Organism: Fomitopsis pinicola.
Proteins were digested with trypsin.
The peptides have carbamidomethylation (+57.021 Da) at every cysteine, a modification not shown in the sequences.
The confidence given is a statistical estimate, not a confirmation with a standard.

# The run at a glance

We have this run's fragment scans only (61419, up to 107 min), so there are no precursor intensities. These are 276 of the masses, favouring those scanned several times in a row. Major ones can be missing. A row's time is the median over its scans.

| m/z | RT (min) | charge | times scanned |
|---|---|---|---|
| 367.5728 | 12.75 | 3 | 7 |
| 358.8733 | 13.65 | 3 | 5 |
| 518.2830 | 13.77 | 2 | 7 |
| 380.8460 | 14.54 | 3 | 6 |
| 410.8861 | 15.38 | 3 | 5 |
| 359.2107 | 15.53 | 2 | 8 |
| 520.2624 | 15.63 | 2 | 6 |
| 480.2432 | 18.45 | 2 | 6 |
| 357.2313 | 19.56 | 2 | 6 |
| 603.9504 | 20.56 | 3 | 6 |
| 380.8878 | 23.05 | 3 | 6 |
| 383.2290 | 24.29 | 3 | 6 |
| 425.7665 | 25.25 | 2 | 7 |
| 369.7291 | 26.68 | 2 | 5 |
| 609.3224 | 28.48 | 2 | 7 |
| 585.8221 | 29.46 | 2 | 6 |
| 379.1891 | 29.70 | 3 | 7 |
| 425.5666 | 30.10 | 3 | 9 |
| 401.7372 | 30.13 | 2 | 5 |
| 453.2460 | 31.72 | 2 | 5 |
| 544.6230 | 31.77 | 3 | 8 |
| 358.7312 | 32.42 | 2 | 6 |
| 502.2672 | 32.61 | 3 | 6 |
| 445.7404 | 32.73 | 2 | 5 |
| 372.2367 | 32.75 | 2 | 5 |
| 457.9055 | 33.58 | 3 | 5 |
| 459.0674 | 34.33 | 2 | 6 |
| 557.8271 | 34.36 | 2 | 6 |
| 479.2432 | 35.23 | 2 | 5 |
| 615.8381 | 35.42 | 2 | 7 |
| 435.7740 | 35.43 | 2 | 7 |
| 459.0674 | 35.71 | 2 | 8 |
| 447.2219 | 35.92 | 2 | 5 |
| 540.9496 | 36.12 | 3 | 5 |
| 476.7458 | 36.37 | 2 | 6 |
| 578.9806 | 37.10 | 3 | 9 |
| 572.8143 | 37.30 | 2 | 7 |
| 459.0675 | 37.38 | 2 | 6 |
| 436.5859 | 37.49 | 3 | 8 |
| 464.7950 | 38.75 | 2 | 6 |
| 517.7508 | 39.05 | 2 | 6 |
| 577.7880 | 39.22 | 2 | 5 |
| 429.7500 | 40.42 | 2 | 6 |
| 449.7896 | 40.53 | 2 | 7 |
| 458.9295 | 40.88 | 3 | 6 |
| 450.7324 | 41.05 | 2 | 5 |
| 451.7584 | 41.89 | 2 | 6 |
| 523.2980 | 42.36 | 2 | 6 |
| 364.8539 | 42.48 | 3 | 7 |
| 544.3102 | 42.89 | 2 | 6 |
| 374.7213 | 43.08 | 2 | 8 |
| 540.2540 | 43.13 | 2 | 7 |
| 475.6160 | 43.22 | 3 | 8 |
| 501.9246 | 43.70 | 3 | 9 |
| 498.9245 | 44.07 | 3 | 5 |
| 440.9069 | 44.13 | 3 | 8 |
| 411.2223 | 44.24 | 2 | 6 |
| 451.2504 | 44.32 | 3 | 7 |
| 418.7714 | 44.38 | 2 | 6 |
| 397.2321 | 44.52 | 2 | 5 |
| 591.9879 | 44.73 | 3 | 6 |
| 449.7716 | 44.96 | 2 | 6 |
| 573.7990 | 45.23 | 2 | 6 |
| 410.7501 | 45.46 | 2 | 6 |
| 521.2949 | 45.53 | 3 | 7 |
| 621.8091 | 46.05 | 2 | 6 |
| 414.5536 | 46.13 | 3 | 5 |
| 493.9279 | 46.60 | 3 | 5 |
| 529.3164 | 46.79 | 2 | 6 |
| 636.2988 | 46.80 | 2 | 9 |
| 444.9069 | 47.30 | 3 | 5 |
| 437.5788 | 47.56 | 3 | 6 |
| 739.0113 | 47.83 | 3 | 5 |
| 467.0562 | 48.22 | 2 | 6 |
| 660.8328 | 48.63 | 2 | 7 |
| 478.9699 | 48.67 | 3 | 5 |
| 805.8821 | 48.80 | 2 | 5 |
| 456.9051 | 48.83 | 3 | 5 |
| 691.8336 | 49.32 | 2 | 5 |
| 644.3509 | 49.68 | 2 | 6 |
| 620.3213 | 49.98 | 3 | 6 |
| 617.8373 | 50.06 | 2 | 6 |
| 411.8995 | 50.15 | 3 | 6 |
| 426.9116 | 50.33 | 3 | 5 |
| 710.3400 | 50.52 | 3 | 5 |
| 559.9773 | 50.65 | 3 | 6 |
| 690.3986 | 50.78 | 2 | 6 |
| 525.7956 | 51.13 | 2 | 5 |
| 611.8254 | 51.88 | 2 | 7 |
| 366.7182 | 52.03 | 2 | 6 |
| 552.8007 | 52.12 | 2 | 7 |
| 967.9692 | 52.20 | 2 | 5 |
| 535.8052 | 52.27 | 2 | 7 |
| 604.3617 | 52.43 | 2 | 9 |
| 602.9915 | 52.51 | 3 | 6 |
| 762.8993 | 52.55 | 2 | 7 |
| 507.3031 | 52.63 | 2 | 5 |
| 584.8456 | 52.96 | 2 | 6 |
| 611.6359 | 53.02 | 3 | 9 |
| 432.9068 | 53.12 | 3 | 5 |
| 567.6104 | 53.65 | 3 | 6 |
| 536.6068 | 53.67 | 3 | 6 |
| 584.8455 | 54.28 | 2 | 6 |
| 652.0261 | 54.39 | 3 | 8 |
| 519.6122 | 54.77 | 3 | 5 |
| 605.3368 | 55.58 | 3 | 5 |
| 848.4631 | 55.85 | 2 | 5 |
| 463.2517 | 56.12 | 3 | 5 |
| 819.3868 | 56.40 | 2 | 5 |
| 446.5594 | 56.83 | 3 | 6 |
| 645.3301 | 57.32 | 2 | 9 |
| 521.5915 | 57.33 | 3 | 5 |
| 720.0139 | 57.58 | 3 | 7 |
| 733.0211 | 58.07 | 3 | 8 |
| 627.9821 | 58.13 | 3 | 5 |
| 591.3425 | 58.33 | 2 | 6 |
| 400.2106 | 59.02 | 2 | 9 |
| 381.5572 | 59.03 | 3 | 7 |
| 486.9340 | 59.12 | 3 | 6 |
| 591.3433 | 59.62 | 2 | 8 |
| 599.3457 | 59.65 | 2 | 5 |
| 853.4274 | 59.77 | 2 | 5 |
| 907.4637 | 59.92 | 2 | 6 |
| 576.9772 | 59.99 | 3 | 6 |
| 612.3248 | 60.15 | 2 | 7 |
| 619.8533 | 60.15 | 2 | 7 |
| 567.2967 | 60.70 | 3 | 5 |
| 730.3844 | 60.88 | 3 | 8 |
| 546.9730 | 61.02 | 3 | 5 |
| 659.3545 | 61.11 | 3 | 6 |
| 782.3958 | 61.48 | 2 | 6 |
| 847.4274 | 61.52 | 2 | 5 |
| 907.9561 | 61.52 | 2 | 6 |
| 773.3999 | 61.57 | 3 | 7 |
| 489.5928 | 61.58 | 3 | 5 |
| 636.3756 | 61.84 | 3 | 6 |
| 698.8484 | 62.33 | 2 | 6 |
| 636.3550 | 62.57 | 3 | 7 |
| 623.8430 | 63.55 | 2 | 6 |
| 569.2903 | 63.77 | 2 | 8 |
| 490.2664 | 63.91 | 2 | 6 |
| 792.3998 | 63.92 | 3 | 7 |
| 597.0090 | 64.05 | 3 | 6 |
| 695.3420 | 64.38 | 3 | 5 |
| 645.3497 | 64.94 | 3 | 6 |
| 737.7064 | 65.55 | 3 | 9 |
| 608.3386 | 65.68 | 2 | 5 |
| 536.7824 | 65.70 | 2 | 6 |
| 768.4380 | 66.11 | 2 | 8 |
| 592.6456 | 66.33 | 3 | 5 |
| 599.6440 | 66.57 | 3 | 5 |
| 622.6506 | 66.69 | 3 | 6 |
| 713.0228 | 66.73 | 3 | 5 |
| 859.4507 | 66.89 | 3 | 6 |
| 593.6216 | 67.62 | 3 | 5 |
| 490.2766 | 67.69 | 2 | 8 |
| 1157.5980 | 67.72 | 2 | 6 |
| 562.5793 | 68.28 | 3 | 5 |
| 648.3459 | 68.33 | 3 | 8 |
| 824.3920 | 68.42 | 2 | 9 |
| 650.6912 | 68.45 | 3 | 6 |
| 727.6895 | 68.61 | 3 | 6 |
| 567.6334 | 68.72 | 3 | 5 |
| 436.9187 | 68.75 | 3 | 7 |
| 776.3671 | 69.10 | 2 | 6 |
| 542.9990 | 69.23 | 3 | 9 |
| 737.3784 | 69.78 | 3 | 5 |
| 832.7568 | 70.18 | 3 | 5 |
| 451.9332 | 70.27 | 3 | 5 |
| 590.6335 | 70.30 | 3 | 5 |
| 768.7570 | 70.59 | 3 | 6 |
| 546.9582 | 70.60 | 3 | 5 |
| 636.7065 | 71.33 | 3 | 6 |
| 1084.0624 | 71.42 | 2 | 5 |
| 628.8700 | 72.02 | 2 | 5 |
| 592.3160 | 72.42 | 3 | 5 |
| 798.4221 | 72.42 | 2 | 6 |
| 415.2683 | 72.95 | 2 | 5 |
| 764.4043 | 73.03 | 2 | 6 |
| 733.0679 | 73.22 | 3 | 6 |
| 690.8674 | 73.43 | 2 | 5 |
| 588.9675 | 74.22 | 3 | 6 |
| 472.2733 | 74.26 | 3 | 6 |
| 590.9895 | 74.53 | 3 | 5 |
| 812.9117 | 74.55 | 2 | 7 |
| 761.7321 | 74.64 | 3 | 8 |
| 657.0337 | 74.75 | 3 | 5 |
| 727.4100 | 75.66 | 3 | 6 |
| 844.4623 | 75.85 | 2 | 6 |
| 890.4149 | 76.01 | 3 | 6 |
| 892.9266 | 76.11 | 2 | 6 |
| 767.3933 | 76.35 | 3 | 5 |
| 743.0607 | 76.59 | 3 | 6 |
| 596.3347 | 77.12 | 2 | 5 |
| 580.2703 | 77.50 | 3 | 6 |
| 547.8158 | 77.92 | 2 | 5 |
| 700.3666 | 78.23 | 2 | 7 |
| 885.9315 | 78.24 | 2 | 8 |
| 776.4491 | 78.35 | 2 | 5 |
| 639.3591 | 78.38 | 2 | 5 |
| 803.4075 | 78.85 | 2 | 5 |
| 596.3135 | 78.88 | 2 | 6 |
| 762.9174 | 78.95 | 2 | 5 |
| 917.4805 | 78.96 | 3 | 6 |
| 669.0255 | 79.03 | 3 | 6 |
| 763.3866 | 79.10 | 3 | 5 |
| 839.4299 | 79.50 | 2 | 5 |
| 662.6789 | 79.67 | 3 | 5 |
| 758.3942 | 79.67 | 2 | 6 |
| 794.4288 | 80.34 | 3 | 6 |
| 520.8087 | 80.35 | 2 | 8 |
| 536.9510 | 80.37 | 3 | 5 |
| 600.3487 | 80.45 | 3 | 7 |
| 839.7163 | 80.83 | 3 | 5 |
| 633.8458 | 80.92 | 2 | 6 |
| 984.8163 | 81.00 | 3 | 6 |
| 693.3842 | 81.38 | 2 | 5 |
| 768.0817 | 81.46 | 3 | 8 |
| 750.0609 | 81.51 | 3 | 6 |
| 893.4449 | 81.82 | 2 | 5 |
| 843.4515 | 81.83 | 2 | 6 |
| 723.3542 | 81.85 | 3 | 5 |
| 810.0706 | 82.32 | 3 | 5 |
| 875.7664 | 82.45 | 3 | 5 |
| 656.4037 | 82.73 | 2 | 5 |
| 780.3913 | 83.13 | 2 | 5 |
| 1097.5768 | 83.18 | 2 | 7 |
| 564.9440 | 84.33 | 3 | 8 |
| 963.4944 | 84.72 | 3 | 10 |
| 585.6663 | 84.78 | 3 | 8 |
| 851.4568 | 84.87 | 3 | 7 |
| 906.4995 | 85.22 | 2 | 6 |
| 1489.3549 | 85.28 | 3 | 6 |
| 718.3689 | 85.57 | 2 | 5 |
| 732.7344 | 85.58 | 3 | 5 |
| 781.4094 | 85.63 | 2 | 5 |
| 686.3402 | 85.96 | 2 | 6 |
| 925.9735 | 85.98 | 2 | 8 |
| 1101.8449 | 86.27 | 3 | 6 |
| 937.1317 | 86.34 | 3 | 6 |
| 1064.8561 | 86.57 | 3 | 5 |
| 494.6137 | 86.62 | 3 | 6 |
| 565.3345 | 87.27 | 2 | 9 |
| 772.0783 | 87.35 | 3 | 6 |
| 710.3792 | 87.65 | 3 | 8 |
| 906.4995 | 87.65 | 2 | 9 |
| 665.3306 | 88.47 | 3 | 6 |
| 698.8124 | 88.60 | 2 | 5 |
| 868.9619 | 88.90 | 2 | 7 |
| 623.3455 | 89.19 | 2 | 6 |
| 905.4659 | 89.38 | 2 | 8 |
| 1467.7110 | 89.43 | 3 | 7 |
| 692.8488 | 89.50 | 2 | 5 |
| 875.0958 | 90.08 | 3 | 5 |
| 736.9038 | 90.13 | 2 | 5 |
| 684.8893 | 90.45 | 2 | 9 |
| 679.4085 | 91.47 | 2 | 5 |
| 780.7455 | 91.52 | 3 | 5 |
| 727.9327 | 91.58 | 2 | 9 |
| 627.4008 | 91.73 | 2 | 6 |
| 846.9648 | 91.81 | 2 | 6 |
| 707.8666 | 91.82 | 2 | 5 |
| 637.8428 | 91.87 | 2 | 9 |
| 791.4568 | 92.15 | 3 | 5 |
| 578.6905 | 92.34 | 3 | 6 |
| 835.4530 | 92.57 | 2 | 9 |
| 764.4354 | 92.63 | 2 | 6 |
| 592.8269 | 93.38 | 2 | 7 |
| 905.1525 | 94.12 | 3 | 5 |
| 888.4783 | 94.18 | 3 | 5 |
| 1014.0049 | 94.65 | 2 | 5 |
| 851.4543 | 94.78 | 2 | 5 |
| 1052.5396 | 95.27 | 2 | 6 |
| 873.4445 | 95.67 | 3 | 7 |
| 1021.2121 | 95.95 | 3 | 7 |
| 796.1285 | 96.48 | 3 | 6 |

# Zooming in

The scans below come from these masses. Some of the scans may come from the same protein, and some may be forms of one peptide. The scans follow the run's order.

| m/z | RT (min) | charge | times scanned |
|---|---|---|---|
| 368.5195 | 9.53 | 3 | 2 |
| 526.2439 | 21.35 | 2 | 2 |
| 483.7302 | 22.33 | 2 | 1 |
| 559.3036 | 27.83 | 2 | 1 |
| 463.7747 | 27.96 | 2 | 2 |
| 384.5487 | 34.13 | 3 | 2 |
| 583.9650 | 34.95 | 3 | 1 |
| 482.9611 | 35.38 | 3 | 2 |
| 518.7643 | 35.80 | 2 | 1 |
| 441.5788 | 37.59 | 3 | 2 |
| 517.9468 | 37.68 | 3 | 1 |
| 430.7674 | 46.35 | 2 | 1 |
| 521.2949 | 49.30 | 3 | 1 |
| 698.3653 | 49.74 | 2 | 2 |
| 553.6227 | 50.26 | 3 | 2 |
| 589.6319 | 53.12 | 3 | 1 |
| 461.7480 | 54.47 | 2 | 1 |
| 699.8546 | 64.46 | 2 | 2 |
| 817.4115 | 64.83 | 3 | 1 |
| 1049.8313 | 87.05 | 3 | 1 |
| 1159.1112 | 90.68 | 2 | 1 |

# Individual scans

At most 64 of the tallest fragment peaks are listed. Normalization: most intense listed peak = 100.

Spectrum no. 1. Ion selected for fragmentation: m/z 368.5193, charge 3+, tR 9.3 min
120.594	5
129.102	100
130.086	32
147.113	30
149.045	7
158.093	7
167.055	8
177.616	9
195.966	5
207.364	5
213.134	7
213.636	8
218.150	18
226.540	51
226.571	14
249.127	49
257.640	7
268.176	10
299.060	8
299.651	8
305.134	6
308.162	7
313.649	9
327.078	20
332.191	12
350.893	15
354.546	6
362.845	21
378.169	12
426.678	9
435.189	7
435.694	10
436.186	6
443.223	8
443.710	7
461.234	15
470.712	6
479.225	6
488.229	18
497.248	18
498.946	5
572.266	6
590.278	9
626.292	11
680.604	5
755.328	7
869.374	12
Call: KRNDEENAK
How sure: 0.99
Protein: 60S ribosomal protein L31 (FOMPIDRAFT_128519, S8DUV8, Fomitopsis schrenkii)
Assigned peaks: y1-18 = 129.102 | y1-17 = 130.086 | y1 = 147.113 | y2 = 218.150 | b4-17^2 = 249.127 | b4^2 = 257.640 | b2-17 = 268.176 | b5-17^2 = 313.649 | y3 = 332.191 | parent-17^3 = 362.845 | b6-17^2 = 378.169 | b7-17^2 = 435.189 | y4-18 = 443.223 | b7^2 = 443.710 | y4 = 461.234 | b8-17^2 = 470.712 | b8^2 = 479.225 | y8^2 = 488.229 | b4-17 = 497.248 | y5-18 = 572.266 | y5 = 590.278 | b5-17 = 626.292 | b6-17 = 755.328 | b7-17 = 869.374

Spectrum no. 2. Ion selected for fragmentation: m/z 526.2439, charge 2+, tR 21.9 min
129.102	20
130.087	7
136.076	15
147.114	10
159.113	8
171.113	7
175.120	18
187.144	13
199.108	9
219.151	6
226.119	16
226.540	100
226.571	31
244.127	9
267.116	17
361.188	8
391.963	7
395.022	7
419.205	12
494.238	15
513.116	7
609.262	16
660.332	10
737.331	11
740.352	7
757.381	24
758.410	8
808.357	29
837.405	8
Call: GSVAQDGFDR
How sure: 0.99
Protein: HECT-type E3 ubiquitin transferase (FOMPIDRAFT_1148871, S8E131, Fomitopsis schrenkii)
Assigned peaks: y1 = 175.120 | b3-18 = 226.119 | b3 = 244.127 | y3-18 = 419.205 | y4 = 494.238 | y5 = 609.262 | y6 = 737.331 | y7 = 808.357

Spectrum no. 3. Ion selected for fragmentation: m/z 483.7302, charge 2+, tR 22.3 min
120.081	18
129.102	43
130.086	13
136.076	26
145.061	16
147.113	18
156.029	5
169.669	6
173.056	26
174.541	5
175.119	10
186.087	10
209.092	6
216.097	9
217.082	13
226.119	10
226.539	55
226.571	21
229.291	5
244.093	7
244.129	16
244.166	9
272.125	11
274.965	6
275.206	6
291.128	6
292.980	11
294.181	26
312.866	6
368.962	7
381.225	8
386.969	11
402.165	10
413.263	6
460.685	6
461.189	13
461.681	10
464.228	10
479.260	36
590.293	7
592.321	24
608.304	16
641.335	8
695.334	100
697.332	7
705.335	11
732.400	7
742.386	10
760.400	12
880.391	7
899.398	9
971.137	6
Call: DGVSEGQFK
How sure: 0.99
Protein: Argonaute-like protein (FOMPIDRAFT_1058570, S8FRA0, Fomitopsis schrenkii)
Assigned peaks: imm. F = 120.081 | y1-18 = 129.102 | y1-17 = 130.086 | a2 = 145.061 | y1 = 147.113 | b2 = 173.056 | a3 = 244.129 | b3 = 272.125 | y2 = 294.181 | internal-SEGQ = 402.165 | y4 = 479.260 | y5-18 = 590.293 | y5 = 608.304 | y6 = 695.334

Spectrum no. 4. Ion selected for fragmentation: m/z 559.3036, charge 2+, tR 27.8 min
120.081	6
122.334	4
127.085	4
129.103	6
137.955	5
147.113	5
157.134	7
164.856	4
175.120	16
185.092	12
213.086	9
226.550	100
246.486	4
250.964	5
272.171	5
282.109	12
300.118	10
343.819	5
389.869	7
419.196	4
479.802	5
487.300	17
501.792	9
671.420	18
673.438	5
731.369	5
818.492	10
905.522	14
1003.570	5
Call: DPSFLAPSKR
How sure: 0.99
Protein: Argonaute-like protein (FOMPIDRAFT_1058570, S8FRA0, Fomitopsis schrenkii)
Assigned peaks: imm. F = 120.081 | y1 = 175.120 | a2 = 185.092 | b2 = 213.086 | b3-18 = 282.109 | b3 = 300.118 | y4 = 487.300 | y9^2 = 501.792 | y6 = 671.420 | y7 = 818.492 | y8 = 905.522

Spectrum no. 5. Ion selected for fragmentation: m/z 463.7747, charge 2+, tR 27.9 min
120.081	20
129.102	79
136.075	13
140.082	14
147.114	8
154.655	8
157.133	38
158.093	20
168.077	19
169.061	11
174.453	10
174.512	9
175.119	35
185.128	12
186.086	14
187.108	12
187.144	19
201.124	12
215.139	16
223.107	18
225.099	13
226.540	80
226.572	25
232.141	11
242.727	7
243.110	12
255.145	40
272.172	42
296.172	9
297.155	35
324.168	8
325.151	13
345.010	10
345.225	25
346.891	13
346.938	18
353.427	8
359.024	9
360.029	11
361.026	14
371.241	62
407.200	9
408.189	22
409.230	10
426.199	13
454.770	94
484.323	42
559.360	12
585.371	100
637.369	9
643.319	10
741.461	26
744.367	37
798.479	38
Call: QGGVTIVPR
How sure: 0.99
Protein: Argonaute-like protein (FOMPIDRAFT_1058570, S8FRA0, Fomitopsis schrenkii)
Assigned peaks: a2 = 158.093 | b2-18 = 168.077 | b2-17 = 169.061 | y1 = 175.119 | b2 = 186.086 | internal-TI-28 = 187.144 | internal-VT = 201.124 | internal-TI = 215.139 | b3-18 = 225.099 | b3 = 243.110 | y2-17 = 255.145 | y2 = 272.172 | b4-18 = 324.168 | b4-17 = 325.151 | y3 = 371.241 | b5-17 = 426.199 | parent-18^2 = 454.770 | y4 = 484.323 | y5 = 585.371 | b7-18 = 637.369 | y7 = 741.461 | y8 = 798.479

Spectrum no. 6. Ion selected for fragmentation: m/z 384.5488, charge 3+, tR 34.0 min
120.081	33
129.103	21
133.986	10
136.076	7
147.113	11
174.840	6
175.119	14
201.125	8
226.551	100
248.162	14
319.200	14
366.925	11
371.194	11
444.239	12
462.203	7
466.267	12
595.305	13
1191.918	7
Call: TKDVLEFATK
How sure: 0.99
Protein: Argonaute-like protein (FOMPIDRAFT_1058570, S8FRA0, Fomitopsis schrenkii)
Assigned peaks: imm. F = 120.081 | y1-18 = 129.103 | y1 = 147.113 | y2 = 248.162 | y3 = 319.200 | b4 = 444.239 | y4 = 466.267 | y5 = 595.305

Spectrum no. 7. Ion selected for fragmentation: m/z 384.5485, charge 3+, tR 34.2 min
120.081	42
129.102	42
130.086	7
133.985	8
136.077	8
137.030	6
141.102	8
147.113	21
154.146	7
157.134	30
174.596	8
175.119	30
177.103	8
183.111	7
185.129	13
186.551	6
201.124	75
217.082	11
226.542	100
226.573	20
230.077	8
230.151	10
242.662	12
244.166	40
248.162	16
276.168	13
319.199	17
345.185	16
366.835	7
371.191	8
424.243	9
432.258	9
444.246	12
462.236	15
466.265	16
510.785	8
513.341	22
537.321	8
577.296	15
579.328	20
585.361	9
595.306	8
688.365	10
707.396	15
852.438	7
Same precursor as scan 6 and at about the same time. Recurring here: that scan's b4, y1, y2, y3, y4 and y5.
Call: TKDVLEFATK
How sure: 0.99
Protein: Argonaute-like protein (FOMPIDRAFT_1058570, S8FRA0, Fomitopsis schrenkii)
Assigned peaks: imm. F = 120.081 | y1-18 = 129.102 | y1-17 = 130.086 | y1 = 147.113 | b2 = 230.151 | y2 = 248.162 | y3 = 319.199 | b4 = 444.246 | y4 = 466.265 | y5-18 = 577.296 | y5 = 595.306

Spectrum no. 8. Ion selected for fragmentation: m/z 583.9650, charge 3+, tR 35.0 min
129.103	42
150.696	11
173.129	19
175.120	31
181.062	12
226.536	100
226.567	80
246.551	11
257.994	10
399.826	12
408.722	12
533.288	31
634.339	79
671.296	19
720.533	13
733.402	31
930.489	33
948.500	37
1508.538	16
Call: AKEASDSIGGTVTCVVR
How sure: 0.90
Protein: Chorismate synthase (FOMPIDRAFT_1127222, S8F8U7, Fomitopsis schrenkii)
Assigned peaks: y1 = 175.120 | y7-18^2 = 408.722 | y4 = 533.288 | y5 = 634.339 | b7-18 = 671.296 | y6 = 733.402 | y9-18 = 930.489 | y9 = 948.500

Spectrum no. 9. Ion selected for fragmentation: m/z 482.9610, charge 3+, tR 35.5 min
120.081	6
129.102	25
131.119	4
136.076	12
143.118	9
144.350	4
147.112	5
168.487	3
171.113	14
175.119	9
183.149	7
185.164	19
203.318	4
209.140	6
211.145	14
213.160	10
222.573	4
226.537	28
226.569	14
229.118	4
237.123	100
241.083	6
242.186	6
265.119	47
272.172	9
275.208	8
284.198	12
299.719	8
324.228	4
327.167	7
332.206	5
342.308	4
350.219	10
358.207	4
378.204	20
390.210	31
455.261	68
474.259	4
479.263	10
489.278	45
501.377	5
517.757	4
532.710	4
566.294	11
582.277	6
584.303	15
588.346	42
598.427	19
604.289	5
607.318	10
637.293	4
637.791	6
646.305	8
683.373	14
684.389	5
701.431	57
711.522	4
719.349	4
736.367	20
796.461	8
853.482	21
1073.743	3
Call: HVIEQELPLIKK
How sure: 0.90
Protein: Argonaute-like protein (FOMPIDRAFT_1058570, S8FRA0, Fomitopsis schrenkii)
Assigned peaks: y1-18 = 129.102 | y1 = 147.112 | a2 = 209.140 | y2 = 275.208 | y5^2 = 299.719 | b3-18 = 332.206 | b3 = 350.219 | b4 = 479.263 | y4 = 501.377 | y5 = 598.427 | b5 = 607.318 | y6 = 711.522 | b6-17 = 719.349 | b6 = 736.367
Probably co-isolated: LGLVEPPNK (2+, m/z 483.78): b2 = 171.113 | b3 = 284.198 | y3 = 358.207 | y4 = 455.261 | y5 = 584.303 | y6 = 683.373 | y7 = 796.461 | y8 = 853.482

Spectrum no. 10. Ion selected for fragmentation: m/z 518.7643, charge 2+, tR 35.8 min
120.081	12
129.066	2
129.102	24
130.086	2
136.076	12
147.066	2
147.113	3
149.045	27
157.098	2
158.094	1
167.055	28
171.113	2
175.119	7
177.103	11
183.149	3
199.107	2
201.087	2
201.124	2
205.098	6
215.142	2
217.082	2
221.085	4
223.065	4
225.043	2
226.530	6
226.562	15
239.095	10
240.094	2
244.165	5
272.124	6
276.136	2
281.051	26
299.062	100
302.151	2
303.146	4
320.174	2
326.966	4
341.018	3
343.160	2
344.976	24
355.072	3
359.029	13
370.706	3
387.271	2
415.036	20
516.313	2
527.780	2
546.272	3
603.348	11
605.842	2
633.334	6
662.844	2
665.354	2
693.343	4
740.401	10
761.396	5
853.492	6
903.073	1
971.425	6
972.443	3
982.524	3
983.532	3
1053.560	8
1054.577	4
Call: GFAGAGGGFAPK
How sure: 0.90
Protein: HECT-type E3 ubiquitin transferase (FOMPIDRAFT_1148871, S8E131, Fomitopsis schrenkii)
Assigned peaks: imm. F = 120.081 | y1-18 = 129.102 | y1-17 = 130.086 | y1 = 147.113 | a2 = 177.103 | b2 = 205.098 | y2 = 244.165 | b3 = 276.136 | y7 = 633.334 | y9 = 761.396

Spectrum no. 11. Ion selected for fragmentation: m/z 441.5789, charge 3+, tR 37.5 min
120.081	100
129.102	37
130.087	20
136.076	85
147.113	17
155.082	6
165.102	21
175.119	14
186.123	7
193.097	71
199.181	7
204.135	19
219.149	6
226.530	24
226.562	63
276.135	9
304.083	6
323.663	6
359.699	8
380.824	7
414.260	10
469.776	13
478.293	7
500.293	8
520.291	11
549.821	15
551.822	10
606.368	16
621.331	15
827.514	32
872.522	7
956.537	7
Call: GYFQSVRPAIGK
How sure: 0.90
Protein: Argonaute-like protein (FOMPIDRAFT_1058570, S8FRA0, Fomitopsis schrenkii)
Assigned peaks: imm. F = 120.081 | y1-18 = 129.102 | y1-17 = 130.087 | imm. Y = 136.076 | y1 = 147.113 | y2-18 = 186.123 | a2 = 193.097 | y2 = 204.135 | internal-FQ = 276.135 | y8^2 = 414.260 | y9-17^2 = 469.776 | y9^2 = 478.293 | y10^2 = 551.822 | y8 = 827.514

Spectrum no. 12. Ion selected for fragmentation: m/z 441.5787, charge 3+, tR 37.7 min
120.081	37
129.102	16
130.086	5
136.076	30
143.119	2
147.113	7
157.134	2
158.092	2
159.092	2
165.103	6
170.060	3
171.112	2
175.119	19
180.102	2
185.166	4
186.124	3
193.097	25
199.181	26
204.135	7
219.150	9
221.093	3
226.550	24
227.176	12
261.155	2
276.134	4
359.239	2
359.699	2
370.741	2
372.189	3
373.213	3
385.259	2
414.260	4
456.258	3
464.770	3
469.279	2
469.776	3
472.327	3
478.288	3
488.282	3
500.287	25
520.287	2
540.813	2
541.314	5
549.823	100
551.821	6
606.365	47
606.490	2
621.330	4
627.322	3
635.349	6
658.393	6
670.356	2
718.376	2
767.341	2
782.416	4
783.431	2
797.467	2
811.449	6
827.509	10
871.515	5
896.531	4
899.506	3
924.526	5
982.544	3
The same precursor as scan 11 and at about the same time. The peaks in common include scan 11's y1, y2, y8, y8^2, y9^2 and y10^2.
Call: GYFQSVRPAIGK
How sure: 0.99
Protein: Argonaute-like protein (FOMPIDRAFT_1058570, S8FRA0, Fomitopsis schrenkii)
Assigned peaks: imm. F = 120.081 | y1-18 = 129.102 | y1-17 = 130.086 | imm. Y = 136.076 | y1 = 147.113 | y2-18 = 186.124 | a2 = 193.097 | y2 = 204.135 | b2 = 221.093 | y7^2 = 370.741 | y8^2 = 414.260 | y9-18^2 = 469.279 | y9-17^2 = 469.776 | y9^2 = 478.288 | y10^2 = 551.821 | y8 = 827.509

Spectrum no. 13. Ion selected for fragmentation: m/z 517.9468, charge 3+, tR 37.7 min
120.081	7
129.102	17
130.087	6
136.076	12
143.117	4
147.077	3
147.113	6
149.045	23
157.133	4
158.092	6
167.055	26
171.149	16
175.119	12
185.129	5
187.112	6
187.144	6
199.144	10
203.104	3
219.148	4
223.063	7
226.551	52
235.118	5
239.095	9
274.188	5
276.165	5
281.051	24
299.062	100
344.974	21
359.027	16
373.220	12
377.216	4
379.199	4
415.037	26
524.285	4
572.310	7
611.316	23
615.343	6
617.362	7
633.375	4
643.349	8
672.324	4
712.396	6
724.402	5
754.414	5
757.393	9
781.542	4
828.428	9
Call: RLSSAGANALSFTTR
How sure: 0.99
Protein: Argonaute-like protein (FOMPIDRAFT_1058570, S8FRA0, Fomitopsis schrenkii)
Assigned peaks: imm. F = 120.081 | y1-17 = 158.092 | y1 = 175.119 | y2 = 276.165 | y3 = 377.216 | b8^2 = 379.199 | y4 = 524.285 | b6 = 572.310 | y5 = 611.316 | b7 = 643.349 | y6 = 724.402 | b8 = 757.393 | b9 = 828.428

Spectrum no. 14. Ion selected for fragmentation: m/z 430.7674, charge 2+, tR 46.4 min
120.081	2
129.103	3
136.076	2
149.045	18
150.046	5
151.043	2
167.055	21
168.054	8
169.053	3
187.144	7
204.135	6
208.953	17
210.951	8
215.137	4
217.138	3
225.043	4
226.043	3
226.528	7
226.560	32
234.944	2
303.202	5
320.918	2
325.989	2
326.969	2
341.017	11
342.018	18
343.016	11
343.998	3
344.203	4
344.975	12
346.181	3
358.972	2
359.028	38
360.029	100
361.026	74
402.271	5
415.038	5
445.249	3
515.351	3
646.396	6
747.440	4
Call: ITMIVVGK
How sure: 0.90
Protein: Argonaute-like protein (FOMPIDRAFT_1058570, S8FRA0, Fomitopsis schrenkii)
Assigned peaks: y1-18 = 129.103 | a2 = 187.144 | y2 = 204.135 | b2 = 215.137 | y3 = 303.202 | b3 = 346.181 | y4 = 402.271 | y5 = 515.351 | y6 = 646.396 | y7 = 747.440

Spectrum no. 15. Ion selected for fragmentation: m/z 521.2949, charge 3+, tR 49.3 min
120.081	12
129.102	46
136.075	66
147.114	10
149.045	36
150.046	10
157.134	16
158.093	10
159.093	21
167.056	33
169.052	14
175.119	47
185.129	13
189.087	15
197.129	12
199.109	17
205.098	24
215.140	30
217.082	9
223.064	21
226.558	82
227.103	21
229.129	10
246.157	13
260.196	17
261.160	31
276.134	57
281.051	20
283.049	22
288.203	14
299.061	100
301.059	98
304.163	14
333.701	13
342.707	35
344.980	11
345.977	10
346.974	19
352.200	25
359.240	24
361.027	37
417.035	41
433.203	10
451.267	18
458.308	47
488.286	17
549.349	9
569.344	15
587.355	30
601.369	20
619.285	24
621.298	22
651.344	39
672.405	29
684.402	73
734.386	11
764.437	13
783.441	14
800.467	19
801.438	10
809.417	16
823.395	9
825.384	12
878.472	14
Call: LTHVAEINPEVLAR
How sure: 0.99
Protein: Argonaute-like protein (FOMPIDRAFT_1058570, S8FRA0, Fomitopsis schrenkii)
Assigned peaks: y1-17 = 158.093 | y1 = 175.119 | b2-18 = 197.129 | b2 = 215.140 | y2-17 = 229.129 | y2 = 246.157 | y6-18^2 = 333.701 | y6^2 = 342.707 | b3 = 352.200 | y3 = 359.240 | b4 = 451.267 | y4 = 458.308 | y5-18 = 569.344 | y5 = 587.355 | b6 = 651.344 | y6 = 684.402 | b7 = 764.437 | b8 = 878.472

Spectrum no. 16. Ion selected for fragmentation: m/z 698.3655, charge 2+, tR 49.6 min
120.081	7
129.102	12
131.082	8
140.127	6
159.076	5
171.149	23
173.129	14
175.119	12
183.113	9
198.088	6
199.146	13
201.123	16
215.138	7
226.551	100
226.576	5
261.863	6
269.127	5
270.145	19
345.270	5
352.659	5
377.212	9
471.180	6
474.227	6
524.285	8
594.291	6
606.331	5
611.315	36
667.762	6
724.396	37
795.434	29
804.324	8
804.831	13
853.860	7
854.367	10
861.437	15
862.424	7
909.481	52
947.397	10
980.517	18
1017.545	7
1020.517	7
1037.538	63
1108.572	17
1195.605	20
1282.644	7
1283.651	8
Against scan 13, the neutral mass is about 156.10 Da lighter. Recurring here: scan 13's y1, y3, y4, y5 and y6.
Call: LSSAGANALSFTTR
How sure: 0.99
Protein: Argonaute-like protein (FOMPIDRAFT_1058570, S8FRA0, Fomitopsis schrenkii)
Assigned peaks: imm. F = 120.081 | internal-SA-28 = 131.082 | internal-SA = 159.076 | a2 = 173.129 | y1 = 175.119 | b2-18 = 183.113 | b2 = 201.123 | b3-18 = 270.145 | y3 = 377.212 | y4 = 524.285 | y5-17 = 594.291 | y5 = 611.315 | y6 = 724.396 | y7 = 795.434 | y8 = 909.481 | y9 = 980.517 | y10-17 = 1020.517 | y10 = 1037.538 | y11 = 1108.572 | y12 = 1195.605 | y13 = 1282.644 | y13 isotope = 1283.651

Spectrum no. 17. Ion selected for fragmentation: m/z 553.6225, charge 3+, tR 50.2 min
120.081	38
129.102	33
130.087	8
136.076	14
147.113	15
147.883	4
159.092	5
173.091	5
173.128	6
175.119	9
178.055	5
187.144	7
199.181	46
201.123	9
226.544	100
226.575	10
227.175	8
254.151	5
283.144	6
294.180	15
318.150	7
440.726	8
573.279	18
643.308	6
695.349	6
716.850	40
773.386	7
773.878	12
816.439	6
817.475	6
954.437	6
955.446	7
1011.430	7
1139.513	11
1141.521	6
Compared with scan 3, the neutral mass is about 692.40 Da heavier. Shared peaks include that scan's y1, y2 and y6.
Call: IIFYRDGVSEGQFK
How sure: 0.90
Protein: Argonaute-like protein (FOMPIDRAFT_1058570, S8FRA0, Fomitopsis schrenkii)
Assigned peaks: imm. F = 120.081 | y1-18 = 129.102 | y1-17 = 130.087 | imm. Y = 136.076 | y1 = 147.113 | a2 = 199.181 | b2 = 227.175 | y2 = 294.180 | y11^2 = 643.308 | y6 = 695.349 | y12^2 = 716.850 | y13^2 = 773.386

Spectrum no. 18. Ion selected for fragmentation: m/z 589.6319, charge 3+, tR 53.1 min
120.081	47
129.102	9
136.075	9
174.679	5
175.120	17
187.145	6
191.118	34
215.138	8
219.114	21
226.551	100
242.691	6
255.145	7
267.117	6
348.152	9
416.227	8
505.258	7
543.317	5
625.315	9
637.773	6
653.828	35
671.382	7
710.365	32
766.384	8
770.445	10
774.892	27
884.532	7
Call: AFEIGSGFRGTEVPGSR
How sure: 0.90
Protein: Chorismate synthase (FOMPIDRAFT_1127222, S8F8U7, Fomitopsis schrenkii)
Assigned peaks: imm. F = 120.081 | y1 = 175.120 | a2 = 191.118 | b2 = 219.114 | b3 = 348.152 | y4 = 416.227 | y12^2 = 625.315 | y13^2 = 653.828 | y14^2 = 710.365 | y15-17^2 = 766.384 | y15^2 = 774.892

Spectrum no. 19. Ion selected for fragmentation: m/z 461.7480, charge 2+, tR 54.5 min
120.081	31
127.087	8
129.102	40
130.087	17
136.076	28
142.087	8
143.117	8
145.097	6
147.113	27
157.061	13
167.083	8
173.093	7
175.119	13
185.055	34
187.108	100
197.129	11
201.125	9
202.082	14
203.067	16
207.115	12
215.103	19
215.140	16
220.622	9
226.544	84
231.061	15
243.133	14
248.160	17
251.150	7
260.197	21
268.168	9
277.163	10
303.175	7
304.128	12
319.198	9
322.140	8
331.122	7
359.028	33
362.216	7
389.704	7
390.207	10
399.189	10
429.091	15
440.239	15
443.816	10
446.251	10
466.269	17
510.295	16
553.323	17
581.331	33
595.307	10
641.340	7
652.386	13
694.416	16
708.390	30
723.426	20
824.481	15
Against scan 7, this peptide measures about 229.14 Da lighter. The peaks in common include that scan's y1, y2, y3, y4 and y5. Moved by the same mass: that scan's b4 to 215.103 (b2 here).
Call: DVLEFATK
How sure: 0.99
Protein: Argonaute-like protein (FOMPIDRAFT_1058570, S8FRA0, Fomitopsis schrenkii)
Assigned peaks: imm. F = 120.081 | y1-18 = 129.102 | y1-17 = 130.087 | y1 = 147.113 | a2 = 187.108 | b2 = 215.103 | y2 = 248.160 | y3 = 319.198 | y4 = 466.269 | y5 = 595.307 | y6 = 708.390
Probably co-isolated: SNEILTAVIHGAR (3+, m/z 460.92): y1 = 175.119 | b2 = 202.082 | y3 = 303.175 | b3 = 331.122 | y4 = 440.239 | y5 = 553.323 | y6 = 652.386 | y7 = 723.426

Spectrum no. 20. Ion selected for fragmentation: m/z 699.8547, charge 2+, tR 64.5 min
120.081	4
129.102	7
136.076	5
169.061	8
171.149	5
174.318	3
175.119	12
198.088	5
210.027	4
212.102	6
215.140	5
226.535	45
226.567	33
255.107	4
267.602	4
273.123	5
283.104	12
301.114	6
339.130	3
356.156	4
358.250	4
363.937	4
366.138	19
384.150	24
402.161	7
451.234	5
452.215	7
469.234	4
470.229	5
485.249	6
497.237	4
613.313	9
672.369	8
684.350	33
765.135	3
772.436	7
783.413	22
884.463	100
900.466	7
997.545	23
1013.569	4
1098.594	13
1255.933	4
Call: EGNTITVAQYFR
How sure: 0.99
Protein: Argonaute-like protein (FOMPIDRAFT_1058570, S8FRA0, Fomitopsis schrenkii)
Assigned peaks: imm. F = 120.081 | imm. Y = 136.076 | b2-18 = 169.061 | y1 = 175.119 | internal-TI = 215.140 | a3 = 273.123 | b3-18 = 283.104 | b3 = 301.114 | b4-18 = 384.150 | b4 = 402.161 | y3 = 485.249 | b5-18 = 497.237 | y4 = 613.313 | y5 = 684.350 | y6 = 783.413 | y7 = 884.463 | y8 = 997.545 | y9 = 1098.594

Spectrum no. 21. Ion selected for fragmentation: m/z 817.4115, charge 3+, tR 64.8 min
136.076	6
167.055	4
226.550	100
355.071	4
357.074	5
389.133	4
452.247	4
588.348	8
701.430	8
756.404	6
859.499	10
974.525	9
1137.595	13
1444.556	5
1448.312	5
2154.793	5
Call: SPATISQAQETAQYDGTLGTLAAR
How sure: 0.60
Protein: Chorismate synthase (FOMPIDRAFT_1127222, S8F8U7, Fomitopsis schrenkii), if the peptide is right
Assigned peaks: imm. Y = 136.076 | b5-18 = 452.247 | y6 = 588.348 | y7 = 701.430 | y9 = 859.499 | y10 = 974.525 | y11 = 1137.595

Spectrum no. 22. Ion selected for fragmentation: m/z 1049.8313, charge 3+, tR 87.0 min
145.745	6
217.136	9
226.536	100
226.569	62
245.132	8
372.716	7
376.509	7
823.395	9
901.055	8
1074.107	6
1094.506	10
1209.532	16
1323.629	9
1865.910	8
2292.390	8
Call: MLTTFDGSDDAKPVYLAIDGDVYDVSPSR
How sure: 0.60
Protein: Cytochrome b5 heme-binding domain-containing protein (FOMPIDRAFT_1116458, S8EEZ8, Fomitopsis schrenkii), if the peptide is right
Assigned peaks: a2 = 217.136 | b2 = 245.132 | y7 = 823.395 | y10 = 1094.506 | y11 = 1209.532 | y17 = 1865.910

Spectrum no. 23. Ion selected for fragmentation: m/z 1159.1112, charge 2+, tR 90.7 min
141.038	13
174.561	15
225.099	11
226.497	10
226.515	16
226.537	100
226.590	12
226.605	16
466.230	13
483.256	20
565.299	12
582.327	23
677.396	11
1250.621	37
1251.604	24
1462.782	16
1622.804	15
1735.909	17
Call: TGPNLVICVLPEGATDVYTAVK
How sure: 0.60
Protein: Argonaute-like protein (FOMPIDRAFT_1058570, S8FRA0, Fomitopsis schrenkii), if the peptide is right
Assigned peaks: b5-17 = 466.230 | b5 = 483.256 | b6-17 = 565.299 | b6 = 582.327 | b7-18 = 677.396 | y12 = 1250.621 | y14 = 1462.782 | y15 = 1622.804 | y16 = 1735.909

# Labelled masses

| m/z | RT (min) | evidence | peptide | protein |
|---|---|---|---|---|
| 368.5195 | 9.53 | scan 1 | KRNDEENAK | 60S ribosomal protein L31 (S8DUV8) |
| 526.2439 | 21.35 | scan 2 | GSVAQDGFDR | HECT-type E3 ubiquitin transferase (S8E131) |
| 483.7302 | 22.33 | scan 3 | DGVSEGQFK | Argonaute-like protein (S8FRA0) |
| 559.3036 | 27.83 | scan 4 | DPSFLAPSKR | Argonaute-like protein (S8FRA0) |
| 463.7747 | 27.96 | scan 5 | QGGVTIVPR | Argonaute-like protein (S8FRA0) |
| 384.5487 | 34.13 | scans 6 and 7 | TKDVLEFATK | Argonaute-like protein (S8FRA0) |
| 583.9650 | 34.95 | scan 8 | AKEASDSIGGTVTCVVR | Chorismate synthase (S8F8U7) |
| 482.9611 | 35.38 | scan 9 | HVIEQELPLIKK | Argonaute-like protein (S8FRA0) |
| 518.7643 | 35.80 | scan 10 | GFAGAGGGFAPK | HECT-type E3 ubiquitin transferase (S8E131) |
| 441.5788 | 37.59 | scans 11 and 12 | GYFQSVRPAIGK | Argonaute-like protein (S8FRA0) |
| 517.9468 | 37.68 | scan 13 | RLSSAGANALSFTTR | Argonaute-like protein (S8FRA0) |
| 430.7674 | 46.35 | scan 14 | ITMIVVGK | Argonaute-like protein (S8FRA0) |
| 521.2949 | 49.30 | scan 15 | LTHVAEINPEVLAR | Argonaute-like protein (S8FRA0) |
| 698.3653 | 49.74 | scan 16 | LSSAGANALSFTTR | Argonaute-like protein (S8FRA0) |
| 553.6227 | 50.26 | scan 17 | IIFYRDGVSEGQFK | Argonaute-like protein (S8FRA0) |
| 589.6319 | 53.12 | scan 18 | AFEIGSGFRGTEVPGSR | Chorismate synthase (S8F8U7) |
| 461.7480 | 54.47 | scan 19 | DVLEFATK | Argonaute-like protein (S8FRA0) |
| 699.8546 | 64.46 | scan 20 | EGNTITVAQYFR | Argonaute-like protein (S8FRA0) |
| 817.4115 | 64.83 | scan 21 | SPATISQAQETAQYDGTLGTLAAR (uncertain) | Chorismate synthase (S8F8U7), if the peptide is right |
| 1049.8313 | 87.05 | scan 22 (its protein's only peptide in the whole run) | MLTTFDGSDDAKPVYLAIDGDVYDVSPSR (uncertain) | Cytochrome b5 heme-binding domain-containing protein (S8EEZ8), if the peptide is right (rests on one peptide) |
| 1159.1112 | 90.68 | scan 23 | TGPNLVICVLPEGATDVYTAVK (uncertain) | Argonaute-like protein (S8FRA0), if the peptide is right |

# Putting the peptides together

- Scans 2 and 10: 2 peptides of HECT-type E3 ubiquitin transferase (FOMPIDRAFT_1148871, S8E131, Fomitopsis schrenkii). These scans cover residues 638-649 and 657-666 of its 1004 residues.
- Scans 3, 4, 5, 6, 7, 9, 11, 12, 13, 14, 15, 16, 17, 19 and 20: 13 peptides of Argonaute-like protein (FOMPIDRAFT_1058570, S8FRA0, Fomitopsis schrenkii). These scans cover residues 171-184, 240-251, 281-290, 326-352, 397-406, 463-471, 719-744 and 755-762 of its 913 residues. Scan 23 may belong here too.
- Scans 8 and 18: 2 peptides of Chorismate synthase (FOMPIDRAFT_1127222, S8F8U7, Fomitopsis schrenkii). These scans cover residues 224-240 and 270-286 of its 406 residues. Scan 21 may belong here too.